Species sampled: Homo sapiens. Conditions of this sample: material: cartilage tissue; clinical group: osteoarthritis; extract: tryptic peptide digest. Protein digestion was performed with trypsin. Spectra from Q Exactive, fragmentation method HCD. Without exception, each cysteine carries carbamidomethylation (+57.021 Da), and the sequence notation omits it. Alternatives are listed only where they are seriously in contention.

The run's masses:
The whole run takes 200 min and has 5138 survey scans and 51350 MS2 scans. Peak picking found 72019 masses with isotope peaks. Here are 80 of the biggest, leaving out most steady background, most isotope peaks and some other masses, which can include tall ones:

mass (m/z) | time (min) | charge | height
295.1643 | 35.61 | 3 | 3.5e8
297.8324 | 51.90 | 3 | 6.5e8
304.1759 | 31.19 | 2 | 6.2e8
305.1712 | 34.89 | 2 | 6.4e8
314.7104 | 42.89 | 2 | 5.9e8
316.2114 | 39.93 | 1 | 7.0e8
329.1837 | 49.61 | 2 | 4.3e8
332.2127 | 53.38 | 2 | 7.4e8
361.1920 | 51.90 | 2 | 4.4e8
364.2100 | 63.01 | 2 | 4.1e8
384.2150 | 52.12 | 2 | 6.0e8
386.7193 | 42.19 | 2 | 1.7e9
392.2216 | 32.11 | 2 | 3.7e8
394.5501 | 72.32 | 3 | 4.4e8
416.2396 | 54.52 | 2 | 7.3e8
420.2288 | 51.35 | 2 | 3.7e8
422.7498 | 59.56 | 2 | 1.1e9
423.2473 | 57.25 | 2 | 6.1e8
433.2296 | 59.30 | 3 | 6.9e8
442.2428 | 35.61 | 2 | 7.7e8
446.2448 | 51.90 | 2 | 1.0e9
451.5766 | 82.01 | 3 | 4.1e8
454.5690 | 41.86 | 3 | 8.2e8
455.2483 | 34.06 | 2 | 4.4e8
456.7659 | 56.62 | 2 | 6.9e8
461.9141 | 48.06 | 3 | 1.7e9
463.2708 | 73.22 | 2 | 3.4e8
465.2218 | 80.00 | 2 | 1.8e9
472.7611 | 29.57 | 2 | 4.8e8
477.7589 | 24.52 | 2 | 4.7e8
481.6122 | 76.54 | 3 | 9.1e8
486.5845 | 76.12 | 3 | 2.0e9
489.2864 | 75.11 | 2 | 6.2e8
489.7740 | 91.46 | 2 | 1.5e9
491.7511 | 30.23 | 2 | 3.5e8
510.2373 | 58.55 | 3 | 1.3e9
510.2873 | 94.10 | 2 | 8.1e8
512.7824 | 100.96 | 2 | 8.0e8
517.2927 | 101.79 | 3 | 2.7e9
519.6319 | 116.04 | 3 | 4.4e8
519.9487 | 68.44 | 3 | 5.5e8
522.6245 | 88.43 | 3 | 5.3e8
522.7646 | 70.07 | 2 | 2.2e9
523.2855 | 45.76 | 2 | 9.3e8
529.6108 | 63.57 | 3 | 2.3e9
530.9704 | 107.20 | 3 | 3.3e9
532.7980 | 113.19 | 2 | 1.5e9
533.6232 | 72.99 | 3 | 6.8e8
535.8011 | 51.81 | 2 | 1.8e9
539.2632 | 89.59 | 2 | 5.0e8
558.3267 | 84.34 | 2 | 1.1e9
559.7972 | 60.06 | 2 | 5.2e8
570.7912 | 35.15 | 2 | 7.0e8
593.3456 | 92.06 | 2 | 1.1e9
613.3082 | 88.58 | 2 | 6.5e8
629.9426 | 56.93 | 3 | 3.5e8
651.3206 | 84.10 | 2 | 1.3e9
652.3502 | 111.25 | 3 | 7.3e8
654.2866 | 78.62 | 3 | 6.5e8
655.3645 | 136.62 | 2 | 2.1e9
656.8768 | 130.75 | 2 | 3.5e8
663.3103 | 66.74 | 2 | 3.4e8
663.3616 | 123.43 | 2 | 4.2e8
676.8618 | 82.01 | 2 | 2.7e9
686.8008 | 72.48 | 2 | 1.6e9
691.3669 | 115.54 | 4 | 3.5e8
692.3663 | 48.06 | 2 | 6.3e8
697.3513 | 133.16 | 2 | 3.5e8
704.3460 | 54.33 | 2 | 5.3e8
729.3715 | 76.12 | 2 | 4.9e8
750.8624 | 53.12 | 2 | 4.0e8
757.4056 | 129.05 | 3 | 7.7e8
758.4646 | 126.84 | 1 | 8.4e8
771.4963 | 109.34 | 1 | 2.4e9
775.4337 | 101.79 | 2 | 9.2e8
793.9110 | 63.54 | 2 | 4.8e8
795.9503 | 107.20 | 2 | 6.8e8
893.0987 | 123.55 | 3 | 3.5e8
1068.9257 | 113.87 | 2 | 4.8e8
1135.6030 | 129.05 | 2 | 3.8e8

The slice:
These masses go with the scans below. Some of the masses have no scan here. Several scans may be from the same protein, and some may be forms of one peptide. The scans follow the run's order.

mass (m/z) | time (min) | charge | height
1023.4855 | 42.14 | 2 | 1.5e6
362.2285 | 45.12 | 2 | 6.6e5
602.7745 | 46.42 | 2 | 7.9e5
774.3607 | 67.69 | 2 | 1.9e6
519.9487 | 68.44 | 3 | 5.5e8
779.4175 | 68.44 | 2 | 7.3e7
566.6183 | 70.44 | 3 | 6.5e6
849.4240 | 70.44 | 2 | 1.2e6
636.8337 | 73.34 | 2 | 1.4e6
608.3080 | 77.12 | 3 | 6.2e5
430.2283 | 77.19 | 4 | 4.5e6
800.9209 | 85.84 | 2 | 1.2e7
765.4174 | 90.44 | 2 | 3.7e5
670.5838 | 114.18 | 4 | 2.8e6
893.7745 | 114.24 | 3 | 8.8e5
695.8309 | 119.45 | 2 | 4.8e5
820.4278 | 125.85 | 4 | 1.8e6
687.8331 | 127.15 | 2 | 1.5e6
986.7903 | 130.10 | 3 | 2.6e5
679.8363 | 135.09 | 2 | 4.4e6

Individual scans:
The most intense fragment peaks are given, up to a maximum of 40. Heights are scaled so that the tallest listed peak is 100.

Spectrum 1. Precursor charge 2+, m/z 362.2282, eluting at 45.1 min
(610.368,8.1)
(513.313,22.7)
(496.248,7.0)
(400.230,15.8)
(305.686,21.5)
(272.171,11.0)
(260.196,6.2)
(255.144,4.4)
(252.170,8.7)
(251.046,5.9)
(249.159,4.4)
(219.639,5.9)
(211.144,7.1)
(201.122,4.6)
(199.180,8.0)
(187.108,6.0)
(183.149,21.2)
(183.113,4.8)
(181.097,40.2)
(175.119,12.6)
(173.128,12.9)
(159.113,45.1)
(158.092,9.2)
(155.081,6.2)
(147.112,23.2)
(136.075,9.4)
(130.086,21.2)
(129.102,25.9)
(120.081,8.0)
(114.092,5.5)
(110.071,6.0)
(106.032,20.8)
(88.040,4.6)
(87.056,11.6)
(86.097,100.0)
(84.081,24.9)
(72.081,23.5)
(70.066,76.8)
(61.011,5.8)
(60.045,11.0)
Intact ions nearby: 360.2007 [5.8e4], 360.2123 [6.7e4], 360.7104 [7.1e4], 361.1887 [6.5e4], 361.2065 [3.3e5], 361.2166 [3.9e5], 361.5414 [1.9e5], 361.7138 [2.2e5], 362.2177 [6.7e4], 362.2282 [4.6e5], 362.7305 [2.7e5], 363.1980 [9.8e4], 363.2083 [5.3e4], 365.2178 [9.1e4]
Call: IPGLAPR, 0.85
Fragment ions:
- 175.12: y1
- 272.17: y2
- 513.31: y5
- 610.37: y6
- 305.69: y6^2
- 211.14: b2
- 158.09: y1-17
- 255.14: y2-17
- 183.15: a2
- 155.08: int PG
- 70.07: imm P
- 86.10: imm L/I

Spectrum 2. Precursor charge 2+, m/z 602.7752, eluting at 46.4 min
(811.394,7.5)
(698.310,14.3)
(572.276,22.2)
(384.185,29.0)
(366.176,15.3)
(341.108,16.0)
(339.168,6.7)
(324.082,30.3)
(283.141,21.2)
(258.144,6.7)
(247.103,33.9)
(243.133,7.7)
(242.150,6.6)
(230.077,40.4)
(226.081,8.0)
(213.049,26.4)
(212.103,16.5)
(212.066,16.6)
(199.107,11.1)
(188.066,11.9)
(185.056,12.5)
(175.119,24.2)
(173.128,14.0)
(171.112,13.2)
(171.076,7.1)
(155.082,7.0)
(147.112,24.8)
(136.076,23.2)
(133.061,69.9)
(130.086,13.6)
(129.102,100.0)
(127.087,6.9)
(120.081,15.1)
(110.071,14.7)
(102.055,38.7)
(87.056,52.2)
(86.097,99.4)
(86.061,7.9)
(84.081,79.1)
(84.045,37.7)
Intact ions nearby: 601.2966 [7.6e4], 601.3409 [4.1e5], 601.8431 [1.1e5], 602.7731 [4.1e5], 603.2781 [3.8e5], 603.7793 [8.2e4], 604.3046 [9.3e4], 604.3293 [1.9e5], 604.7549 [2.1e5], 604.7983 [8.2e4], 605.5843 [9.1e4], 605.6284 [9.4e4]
Call: TPNATSGSLENN, 0.90
Fragment ions:
- 133.06: y1
- 247.10: y2
- 199.11: b2
- 384.19: b4
- 572.28: b6
- 230.08: y2-17
- 366.18: b4-18
- 698.31: b8-18
- 811.39: b9-18
- 171.11: a2
- 258.14: int GSL
- 283.14: int PNA
- 84.05: imm E-18
- 86.10: imm L/I
- 87.06: imm N
- 102.06: imm E

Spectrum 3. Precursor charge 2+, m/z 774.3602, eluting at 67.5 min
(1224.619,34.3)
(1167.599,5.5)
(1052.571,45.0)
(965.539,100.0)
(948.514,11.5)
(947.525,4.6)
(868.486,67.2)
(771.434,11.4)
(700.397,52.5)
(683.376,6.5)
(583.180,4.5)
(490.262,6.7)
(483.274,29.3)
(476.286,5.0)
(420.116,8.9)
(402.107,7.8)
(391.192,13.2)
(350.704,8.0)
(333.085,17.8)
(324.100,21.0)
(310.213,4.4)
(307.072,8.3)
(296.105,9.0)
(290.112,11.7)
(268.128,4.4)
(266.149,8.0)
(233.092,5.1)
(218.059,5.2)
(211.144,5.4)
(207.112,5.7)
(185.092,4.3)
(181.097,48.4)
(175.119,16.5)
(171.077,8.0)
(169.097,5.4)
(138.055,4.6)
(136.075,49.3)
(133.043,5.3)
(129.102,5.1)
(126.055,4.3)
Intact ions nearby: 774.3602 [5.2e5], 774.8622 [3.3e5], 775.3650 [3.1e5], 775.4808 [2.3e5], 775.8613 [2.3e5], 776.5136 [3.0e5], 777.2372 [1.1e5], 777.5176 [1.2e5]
Call: YCGDSPPAPIVSER, 0.99
Fragment ions:
- 175.12: y1
- 391.19: y3
- 490.26: y4
- 700.40: y6
- 771.43: y7
- 868.49: y8
- 965.54: y9
- 483.27: y9^2
- 1052.57: y10
- 1167.60: y11
- 1224.62: y12
- 324.10: b2
- 583.18: b5
- 683.38: y6-17
- 947.53: y9-18
- 948.51: y9-17
- 296.11: a2
- 169.10: int PA
- 185.09: int SP
- 211.14: int PI
- 218.06: int CG
- 266.15: int PPA
- 310.21: int PIV
- 333.09: int CGD
- 420.12: int CGDS
- 476.29: int PPAPI
- 133.04: imm C(cam)
- 136.08: imm Y

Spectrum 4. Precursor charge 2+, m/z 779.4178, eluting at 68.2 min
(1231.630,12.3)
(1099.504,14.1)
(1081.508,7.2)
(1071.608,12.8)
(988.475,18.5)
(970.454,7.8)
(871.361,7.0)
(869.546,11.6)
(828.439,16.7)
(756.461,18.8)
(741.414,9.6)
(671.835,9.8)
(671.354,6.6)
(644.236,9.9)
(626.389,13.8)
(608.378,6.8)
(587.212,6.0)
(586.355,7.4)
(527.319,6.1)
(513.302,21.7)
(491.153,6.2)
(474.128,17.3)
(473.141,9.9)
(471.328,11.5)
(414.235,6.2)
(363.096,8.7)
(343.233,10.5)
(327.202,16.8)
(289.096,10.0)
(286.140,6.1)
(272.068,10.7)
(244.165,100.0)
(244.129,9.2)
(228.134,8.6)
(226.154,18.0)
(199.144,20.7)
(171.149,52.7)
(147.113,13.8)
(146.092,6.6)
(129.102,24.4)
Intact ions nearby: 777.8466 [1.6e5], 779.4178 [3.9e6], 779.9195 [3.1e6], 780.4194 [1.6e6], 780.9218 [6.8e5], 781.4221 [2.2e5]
Call: VVQCSDLGLDKVPK, 0.99
Fragment ions:
- 147.11: y1
- 244.17: y2
- 343.23: y3
- 471.33: y4
- 586.36: y5
- 756.46: y7
- 869.55: y8
- 1071.61: y10
- 1231.63: y11
- 199.14: b2
- 327.20: b3
- 129.10: y1-18
- 226.15: y2-18
- 671.84: y12-17^2
- 171.15: a2
- 228.13: int VQ
- 244.13: int DK
- 286.14: int DLG
- 289.10: int QC
- 363.10: int CSD
- 414.24: int GLDK
- 491.15: int QCSD

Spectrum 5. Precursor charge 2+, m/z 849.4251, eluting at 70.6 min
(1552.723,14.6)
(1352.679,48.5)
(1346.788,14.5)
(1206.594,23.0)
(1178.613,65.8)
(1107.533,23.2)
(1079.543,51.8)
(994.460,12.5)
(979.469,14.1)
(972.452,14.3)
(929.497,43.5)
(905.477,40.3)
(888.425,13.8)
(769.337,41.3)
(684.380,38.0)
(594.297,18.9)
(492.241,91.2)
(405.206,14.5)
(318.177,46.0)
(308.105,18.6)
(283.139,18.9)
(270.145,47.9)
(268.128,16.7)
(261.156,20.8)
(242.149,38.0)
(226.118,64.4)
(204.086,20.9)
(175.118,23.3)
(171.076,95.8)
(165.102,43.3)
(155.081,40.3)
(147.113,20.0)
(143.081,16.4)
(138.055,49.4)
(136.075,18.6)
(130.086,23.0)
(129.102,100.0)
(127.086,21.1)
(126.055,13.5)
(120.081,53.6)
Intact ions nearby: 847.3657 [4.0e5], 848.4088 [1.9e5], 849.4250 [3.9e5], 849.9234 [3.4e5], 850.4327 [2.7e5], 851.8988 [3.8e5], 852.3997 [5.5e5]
Call: FCGTFRPGALVSSGNK, 0.99
Fragment ions:
- 147.11: y1
- 261.16: y2
- 318.18: y3
- 405.21: y4
- 492.24: y5
- 929.50: y10
- 308.11: b2
- 769.34: b6
- 994.46: b9
- 1107.53: b10
- 1206.59: b11
- 129.10: y1-18
- 130.09: y1-17
- 1079.54: a10
- 1178.61: a11
- 226.12: int PGA
- 242.15: int GAL
- 120.08: imm F

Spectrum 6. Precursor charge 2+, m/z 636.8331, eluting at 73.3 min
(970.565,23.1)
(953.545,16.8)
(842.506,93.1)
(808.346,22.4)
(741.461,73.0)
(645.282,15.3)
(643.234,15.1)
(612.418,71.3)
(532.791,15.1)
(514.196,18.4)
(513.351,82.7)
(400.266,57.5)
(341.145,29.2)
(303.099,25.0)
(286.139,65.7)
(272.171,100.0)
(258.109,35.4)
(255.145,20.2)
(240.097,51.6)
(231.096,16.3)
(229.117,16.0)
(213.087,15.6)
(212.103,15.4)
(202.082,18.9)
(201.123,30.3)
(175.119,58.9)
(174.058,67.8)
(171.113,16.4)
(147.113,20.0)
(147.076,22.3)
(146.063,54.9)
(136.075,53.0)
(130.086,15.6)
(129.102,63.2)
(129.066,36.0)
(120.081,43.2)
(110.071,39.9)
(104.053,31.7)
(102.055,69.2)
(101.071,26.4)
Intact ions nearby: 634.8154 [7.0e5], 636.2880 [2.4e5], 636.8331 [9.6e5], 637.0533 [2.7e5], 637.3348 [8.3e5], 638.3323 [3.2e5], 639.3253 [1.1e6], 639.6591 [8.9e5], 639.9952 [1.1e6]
Call: (ac)-MEQTEVLKPR, 0.99
Fragment ions:
- 175.12: y1
- 272.17: y2
- 400.27: y3
- 513.35: y4
- 612.42: y5
- 741.46: y6
- 842.51: y7
- 970.57: y8
- 174.06: b1
- 303.10: b2
- 255.15: y2-17
- 953.55: y8-17
- 514.20: b4-18
- 643.23: b5-18
- 146.06: a1
- 201.12: int EV-28
- 213.09: int TE-18
- 229.12: int EV
- 231.10: int TE
- 240.10: int EQ-18
- 258.11: int EQ
- 101.07: imm Q
- 102.06: imm E
- 104.05: imm M

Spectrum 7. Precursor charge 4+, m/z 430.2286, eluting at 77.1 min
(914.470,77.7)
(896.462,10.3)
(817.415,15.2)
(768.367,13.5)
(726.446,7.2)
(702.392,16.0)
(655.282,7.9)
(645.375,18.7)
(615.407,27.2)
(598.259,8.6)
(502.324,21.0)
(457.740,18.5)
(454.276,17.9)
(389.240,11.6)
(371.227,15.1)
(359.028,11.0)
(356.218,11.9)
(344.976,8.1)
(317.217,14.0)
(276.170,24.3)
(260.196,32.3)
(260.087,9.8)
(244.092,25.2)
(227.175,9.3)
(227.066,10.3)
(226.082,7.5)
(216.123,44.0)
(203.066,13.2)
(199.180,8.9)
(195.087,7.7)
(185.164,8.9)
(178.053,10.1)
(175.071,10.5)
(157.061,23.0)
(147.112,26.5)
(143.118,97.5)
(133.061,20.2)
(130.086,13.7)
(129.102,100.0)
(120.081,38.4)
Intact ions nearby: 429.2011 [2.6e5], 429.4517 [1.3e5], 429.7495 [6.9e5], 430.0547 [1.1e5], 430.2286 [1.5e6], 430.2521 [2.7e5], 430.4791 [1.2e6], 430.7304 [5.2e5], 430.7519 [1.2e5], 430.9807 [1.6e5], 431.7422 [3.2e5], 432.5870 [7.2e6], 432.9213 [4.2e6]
Call: no reliable match

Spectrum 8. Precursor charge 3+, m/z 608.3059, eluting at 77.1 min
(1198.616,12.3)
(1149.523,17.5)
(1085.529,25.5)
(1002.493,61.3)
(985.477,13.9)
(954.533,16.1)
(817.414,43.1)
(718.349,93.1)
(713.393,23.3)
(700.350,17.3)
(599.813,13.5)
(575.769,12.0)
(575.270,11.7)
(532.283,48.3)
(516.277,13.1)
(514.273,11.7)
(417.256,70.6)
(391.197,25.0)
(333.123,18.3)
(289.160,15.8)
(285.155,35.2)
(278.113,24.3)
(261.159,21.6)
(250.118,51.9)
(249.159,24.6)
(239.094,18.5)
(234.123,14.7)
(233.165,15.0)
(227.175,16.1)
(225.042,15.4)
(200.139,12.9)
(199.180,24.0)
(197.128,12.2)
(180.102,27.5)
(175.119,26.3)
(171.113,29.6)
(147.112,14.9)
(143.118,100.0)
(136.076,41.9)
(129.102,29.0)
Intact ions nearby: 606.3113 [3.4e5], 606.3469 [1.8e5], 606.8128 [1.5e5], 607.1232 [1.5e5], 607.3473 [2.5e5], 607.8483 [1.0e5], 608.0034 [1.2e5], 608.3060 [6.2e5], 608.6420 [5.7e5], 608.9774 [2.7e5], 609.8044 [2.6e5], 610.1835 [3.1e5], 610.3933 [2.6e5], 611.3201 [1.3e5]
Call: GLNYIIM(ox)GQVGEDGRGK, 0.99
Fragment ions:
- 147.11: y1
- 417.26: y4
- 532.28: y5
- 718.35: y7
- 817.41: y8
- 1002.49: y10
- 1149.52: y11
- 575.27: y11^2
- 171.11: b2
- 285.16: b3
- 129.10: y1-18
- 514.27: y5-18
- 985.48: y10-17
- 1085.53: y11-64
- 1198.62: y12-64
- 143.12: a2
- 199.18: int II-28
- 227.18: int II
- 250.12: int NY-28
- 278.11: int NY
- 333.12: int M(ox)GQ
- 391.20: int LNY
- 136.08: imm Y
- 575.77: y11^2 M+1

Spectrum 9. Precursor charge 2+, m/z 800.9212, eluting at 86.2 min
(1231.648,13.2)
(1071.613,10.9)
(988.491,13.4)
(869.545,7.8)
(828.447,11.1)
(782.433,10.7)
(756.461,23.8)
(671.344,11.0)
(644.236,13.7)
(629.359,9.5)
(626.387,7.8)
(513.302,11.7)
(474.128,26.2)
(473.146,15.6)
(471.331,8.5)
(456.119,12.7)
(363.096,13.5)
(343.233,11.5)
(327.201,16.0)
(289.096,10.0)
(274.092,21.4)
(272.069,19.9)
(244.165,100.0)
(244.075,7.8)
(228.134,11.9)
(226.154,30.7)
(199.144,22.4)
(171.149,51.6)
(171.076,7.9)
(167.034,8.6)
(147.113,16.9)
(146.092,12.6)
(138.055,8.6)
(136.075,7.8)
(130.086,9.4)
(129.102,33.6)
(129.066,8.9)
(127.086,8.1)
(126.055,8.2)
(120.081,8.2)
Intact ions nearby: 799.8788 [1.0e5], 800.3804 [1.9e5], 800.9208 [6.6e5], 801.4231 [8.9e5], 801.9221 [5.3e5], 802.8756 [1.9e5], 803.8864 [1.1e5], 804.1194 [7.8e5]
Call: none found

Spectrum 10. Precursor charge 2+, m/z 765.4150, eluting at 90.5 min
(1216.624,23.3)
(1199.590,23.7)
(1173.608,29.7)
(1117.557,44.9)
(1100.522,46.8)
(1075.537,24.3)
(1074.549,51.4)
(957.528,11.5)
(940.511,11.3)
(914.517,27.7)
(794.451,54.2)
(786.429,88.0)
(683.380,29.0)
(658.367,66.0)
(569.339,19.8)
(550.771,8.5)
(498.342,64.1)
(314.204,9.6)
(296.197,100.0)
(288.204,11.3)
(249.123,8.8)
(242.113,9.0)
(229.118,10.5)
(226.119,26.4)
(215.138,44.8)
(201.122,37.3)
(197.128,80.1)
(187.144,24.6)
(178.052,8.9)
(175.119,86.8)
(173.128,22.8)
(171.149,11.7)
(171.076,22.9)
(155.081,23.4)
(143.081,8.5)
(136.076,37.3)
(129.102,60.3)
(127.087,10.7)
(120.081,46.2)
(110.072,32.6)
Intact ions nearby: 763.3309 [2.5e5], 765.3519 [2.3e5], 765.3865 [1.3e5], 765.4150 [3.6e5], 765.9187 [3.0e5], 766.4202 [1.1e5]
Call: LTVVCK(carb)QCPLLR, 0.90
Fragment ions:
- 175.12: y1
- 288.20: y2
- 498.34: y4
- 658.37: y5
- 786.43: y6
- 957.53: y7
- 1117.56: y8
- 1216.62: y9
- 215.14: b2
- 314.20: b3
- 940.51: y7-17
- 1100.52: y8-17
- 550.77: y8-17^2
- 1199.59: y9-17
- 197.13: b2-18
- 296.20: b3-18
- 187.14: a2
- 173.13: int TV-28
- 201.12: int TV

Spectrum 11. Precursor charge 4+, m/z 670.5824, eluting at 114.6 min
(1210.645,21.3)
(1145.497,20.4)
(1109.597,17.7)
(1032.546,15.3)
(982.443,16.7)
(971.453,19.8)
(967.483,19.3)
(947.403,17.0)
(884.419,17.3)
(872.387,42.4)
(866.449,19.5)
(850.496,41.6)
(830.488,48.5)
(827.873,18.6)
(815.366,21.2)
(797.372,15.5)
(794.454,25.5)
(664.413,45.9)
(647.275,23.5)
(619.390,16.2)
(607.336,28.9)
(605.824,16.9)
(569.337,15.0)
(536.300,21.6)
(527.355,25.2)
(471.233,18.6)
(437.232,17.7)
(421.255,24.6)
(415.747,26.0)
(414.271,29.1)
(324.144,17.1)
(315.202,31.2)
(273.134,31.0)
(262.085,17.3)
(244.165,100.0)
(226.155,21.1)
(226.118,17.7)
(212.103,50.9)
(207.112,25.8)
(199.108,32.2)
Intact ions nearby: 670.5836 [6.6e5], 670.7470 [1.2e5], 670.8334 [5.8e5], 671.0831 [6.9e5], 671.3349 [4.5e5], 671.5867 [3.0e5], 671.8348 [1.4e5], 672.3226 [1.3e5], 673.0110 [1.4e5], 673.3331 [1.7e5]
Call: TPNWPDRDYPAGVTCVWHIVAPK, 0.99
Fragment ions:
- 244.17: y2
- 315.20: y3
- 414.27: y4
- 527.36: y5
- 664.41: y6
- 850.50: y7
- 1109.60: y9
- 1210.65: y10
- 605.82: y10^2
- 199.11: b2
- 982.44: b8
- 1145.50: b9
- 226.16: y2-18
- 226.12: int PAG
- 421.26: int HIVA
- 437.23: int WHI
- 536.30: int VWHI
- 647.28: int PDRDY

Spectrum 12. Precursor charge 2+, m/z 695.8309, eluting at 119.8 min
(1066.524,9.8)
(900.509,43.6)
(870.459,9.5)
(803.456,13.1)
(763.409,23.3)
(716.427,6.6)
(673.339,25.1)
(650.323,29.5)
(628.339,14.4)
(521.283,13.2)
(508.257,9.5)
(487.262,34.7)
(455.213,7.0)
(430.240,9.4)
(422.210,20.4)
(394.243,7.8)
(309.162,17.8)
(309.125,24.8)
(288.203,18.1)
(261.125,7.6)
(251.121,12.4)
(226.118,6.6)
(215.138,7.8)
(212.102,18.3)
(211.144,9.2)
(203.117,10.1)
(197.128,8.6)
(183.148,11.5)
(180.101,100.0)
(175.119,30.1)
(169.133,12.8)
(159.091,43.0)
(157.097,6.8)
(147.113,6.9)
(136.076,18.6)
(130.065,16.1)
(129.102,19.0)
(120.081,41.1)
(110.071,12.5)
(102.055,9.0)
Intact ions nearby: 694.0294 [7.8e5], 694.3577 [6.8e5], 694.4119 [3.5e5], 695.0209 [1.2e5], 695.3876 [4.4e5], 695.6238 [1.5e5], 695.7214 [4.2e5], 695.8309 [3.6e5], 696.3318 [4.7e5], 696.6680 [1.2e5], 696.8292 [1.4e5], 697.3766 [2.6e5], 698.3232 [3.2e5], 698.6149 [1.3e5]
Call: IM(ox)PNSFIMM(ox)FK, 0.25 / IM(ox)PNSFIM(ox)MFK, 0.20 / IMPNSFIM(ox)M(ox)FK, 0.10
Fragment ions (first sequence):
- 147.11: y1
- 261.13: b2
- 129.10: y1-18
- 508.26: y4-64
- 197.13: b2-64
- 120.08: imm F

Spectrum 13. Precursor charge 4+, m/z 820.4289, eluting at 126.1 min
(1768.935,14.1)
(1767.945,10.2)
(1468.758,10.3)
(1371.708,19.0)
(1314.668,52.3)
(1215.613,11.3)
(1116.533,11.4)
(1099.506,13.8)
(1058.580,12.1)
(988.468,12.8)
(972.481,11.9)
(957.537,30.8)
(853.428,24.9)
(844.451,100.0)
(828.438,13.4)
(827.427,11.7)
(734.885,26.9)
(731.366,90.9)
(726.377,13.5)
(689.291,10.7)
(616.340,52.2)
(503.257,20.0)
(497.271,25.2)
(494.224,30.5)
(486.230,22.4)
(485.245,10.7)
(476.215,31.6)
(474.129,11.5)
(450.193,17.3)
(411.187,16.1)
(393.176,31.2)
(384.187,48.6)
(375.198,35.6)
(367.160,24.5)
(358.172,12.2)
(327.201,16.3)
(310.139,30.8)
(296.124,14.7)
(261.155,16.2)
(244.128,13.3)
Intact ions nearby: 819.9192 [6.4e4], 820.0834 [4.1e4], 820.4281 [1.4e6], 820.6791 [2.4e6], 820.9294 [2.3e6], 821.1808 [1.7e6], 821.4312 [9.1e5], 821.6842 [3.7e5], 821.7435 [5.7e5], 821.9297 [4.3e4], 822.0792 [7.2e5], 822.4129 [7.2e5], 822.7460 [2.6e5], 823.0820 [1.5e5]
Call: none found

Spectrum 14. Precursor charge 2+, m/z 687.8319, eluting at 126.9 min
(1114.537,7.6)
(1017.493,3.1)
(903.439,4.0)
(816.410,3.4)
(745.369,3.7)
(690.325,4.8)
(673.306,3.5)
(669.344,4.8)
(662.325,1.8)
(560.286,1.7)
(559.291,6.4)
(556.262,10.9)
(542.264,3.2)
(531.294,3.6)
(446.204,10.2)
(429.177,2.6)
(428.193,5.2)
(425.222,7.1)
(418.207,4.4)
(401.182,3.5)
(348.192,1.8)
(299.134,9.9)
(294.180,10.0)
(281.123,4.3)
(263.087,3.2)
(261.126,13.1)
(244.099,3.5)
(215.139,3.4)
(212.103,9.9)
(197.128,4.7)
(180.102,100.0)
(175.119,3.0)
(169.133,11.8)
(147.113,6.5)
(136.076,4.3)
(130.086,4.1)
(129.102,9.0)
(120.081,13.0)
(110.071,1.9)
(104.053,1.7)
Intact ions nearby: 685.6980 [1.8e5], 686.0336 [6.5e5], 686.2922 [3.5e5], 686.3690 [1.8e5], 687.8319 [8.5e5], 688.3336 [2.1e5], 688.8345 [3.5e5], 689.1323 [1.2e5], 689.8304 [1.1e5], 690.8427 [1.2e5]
Call: IM(ox)PNSFIMMFK, 0.99
Fragment ions:
- 147.11: y1
- 294.18: y2
- 425.22: y3
- 556.26: y4
- 669.34: y5
- 816.41: y6
- 903.44: y7
- 1017.49: y8
- 1114.54: y9
- 261.13: b2
- 129.10: y1-18
- 130.09: y1-17
- 197.13: b2-64
- 281.12: int PNS-18
- 299.13: int PNS
- 348.19: int SFI
- 446.20: int PNSF
- 690.33: int PNSFIM
- 104.05: imm M
- 120.08: imm F

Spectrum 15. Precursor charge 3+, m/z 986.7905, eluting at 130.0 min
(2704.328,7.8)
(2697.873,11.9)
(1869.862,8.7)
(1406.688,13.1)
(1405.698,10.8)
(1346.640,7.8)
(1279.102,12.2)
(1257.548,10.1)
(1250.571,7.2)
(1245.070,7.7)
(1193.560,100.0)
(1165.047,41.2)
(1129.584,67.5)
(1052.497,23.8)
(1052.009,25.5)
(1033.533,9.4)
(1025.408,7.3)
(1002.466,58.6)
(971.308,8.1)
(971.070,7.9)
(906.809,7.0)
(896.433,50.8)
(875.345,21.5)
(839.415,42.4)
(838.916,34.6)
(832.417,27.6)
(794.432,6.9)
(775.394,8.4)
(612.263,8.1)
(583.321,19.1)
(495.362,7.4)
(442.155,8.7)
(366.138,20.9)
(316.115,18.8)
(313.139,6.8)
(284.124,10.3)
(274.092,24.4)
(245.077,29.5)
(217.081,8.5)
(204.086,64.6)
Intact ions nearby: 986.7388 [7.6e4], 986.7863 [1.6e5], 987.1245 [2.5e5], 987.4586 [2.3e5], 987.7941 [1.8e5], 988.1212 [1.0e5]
Call: DEASGIGPEVPDDRDFEPSLGPVCPFR, 0.99
Fragment ions:
- 775.39: y6
- 832.42: y7
- 1129.58: y10
- 1405.70: y12
- 838.92: y14^2
- 896.43: y15^2
- 1002.47: y17^2
- 1052.01: y18^2
- 1165.05: y20^2
- 1193.56: y21^2
- 245.08: b2
- 316.12: b3
- 1052.50: b11
- 442.16: b5-18
- 612.26: b7-18
- 217.08: a2
- 284.12: int GPE
- 839.42: y14^2 M+1

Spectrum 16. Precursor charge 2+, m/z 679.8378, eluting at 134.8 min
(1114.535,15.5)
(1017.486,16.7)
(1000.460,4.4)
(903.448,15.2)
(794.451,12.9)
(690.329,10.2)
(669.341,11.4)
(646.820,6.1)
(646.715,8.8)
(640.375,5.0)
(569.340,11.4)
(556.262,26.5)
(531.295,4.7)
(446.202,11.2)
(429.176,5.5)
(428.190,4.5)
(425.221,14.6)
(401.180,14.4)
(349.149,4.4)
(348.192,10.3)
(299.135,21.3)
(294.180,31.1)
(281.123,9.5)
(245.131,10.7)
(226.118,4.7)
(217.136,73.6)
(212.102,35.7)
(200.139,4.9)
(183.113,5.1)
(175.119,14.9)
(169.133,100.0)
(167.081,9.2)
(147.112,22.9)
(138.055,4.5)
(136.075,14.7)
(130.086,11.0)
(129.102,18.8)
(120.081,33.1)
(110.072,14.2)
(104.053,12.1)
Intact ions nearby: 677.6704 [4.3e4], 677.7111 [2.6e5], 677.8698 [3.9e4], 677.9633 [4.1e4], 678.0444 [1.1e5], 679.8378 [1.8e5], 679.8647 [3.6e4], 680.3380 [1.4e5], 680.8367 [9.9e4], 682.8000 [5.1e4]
Relative to scan 14, this peptide measures about 15.99 Da lighter. Recurring here: that scan's y1, y2, y3, y4, y5, y7, y8 and y9. Moved by the same mass: that scan's b2 to 245.13.
Call: IMPNSFIMMFK, 0.99
Fragment ions:
- 147.11: y1
- 294.18: y2
- 425.22: y3
- 556.26: y4
- 669.34: y5
- 903.45: y7
- 1017.49: y8
- 1114.54: y9
- 245.13: b2
- 690.33: b6
- 129.10: y1-18
- 130.09: y1-17
- 1000.46: y8-17
- 217.14: a2
- 212.10: int PN
- 281.12: int PNS-18
- 299.14: int PNS
- 348.19: int SFI
- 349.15: int NSF
- 446.20: int PNSF
- 104.05: imm M
- 120.08: imm F

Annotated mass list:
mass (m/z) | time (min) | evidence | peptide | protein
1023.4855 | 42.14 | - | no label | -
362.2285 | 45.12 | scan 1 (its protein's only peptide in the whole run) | IPGLAPR | WNT7B (or a close relative) (rests on one peptide)
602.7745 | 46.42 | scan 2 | TPNATSGSLENN | CDO1
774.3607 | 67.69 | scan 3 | YCGDSPPAPIVSER | PCOLCE2
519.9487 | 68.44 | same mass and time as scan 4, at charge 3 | VVQCSDLGLDKVPK | DCN
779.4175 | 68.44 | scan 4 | VVQCSDLGLDKVPK | DCN
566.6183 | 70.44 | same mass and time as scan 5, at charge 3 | FCGTFRPGALVSSGNK | PCOLCE2
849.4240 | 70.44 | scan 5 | FCGTFRPGALVSSGNK | PCOLCE2
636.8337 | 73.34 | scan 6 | (ac)-MEQTEVLKPR | CDO1
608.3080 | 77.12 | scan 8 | GLNYIIM(ox)GQVGEDGRGK | PCOLCE2
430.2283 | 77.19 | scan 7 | no label | -
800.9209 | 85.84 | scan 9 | no label | -
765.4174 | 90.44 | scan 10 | LTVVCK(carb)QCPLLR | PCOLCE2
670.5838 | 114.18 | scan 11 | TPNWPDRDYPAGVTCVWHIVAPK | PCOLCE2
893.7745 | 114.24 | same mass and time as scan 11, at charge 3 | TPNWPDRDYPAGVTCVWHIVAPK | PCOLCE2
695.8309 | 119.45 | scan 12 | IM(ox)PNSFIMM(ox)FK (only a guess) | PCOLCE2, if the peptide is right
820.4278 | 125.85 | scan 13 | no label | -
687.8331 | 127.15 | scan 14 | IM(ox)PNSFIMMFK | PCOLCE2
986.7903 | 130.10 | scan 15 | DEASGIGPEVPDDRDFEPSLGPVCPFR | DCN
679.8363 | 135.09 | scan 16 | IMPNSFIMMFK | PCOLCE2

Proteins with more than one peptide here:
- Scans 2 and 6: 2 peptides of Cysteine dioxygenase type 1 (CDO1, Q16878). These scans cover residues 1-10 and 189-200 of its 200 residues.
- Scans 3, 5, 8, 10, 11, 14 and 16: 6 peptides of Procollagen C-endopeptidase enhancer 2 (PCOLCE2, Q9UKZ9). These scans cover residues 106-121, 167-189, 230-243, 360-371 and 373-400 of its 415 residues. Scan 12 may belong here too.
- Scans 4 and 15: 2 peptides of Decorin (DCN, P07585). These scans cover residues 31-57 and 64-77 of its 359 residues.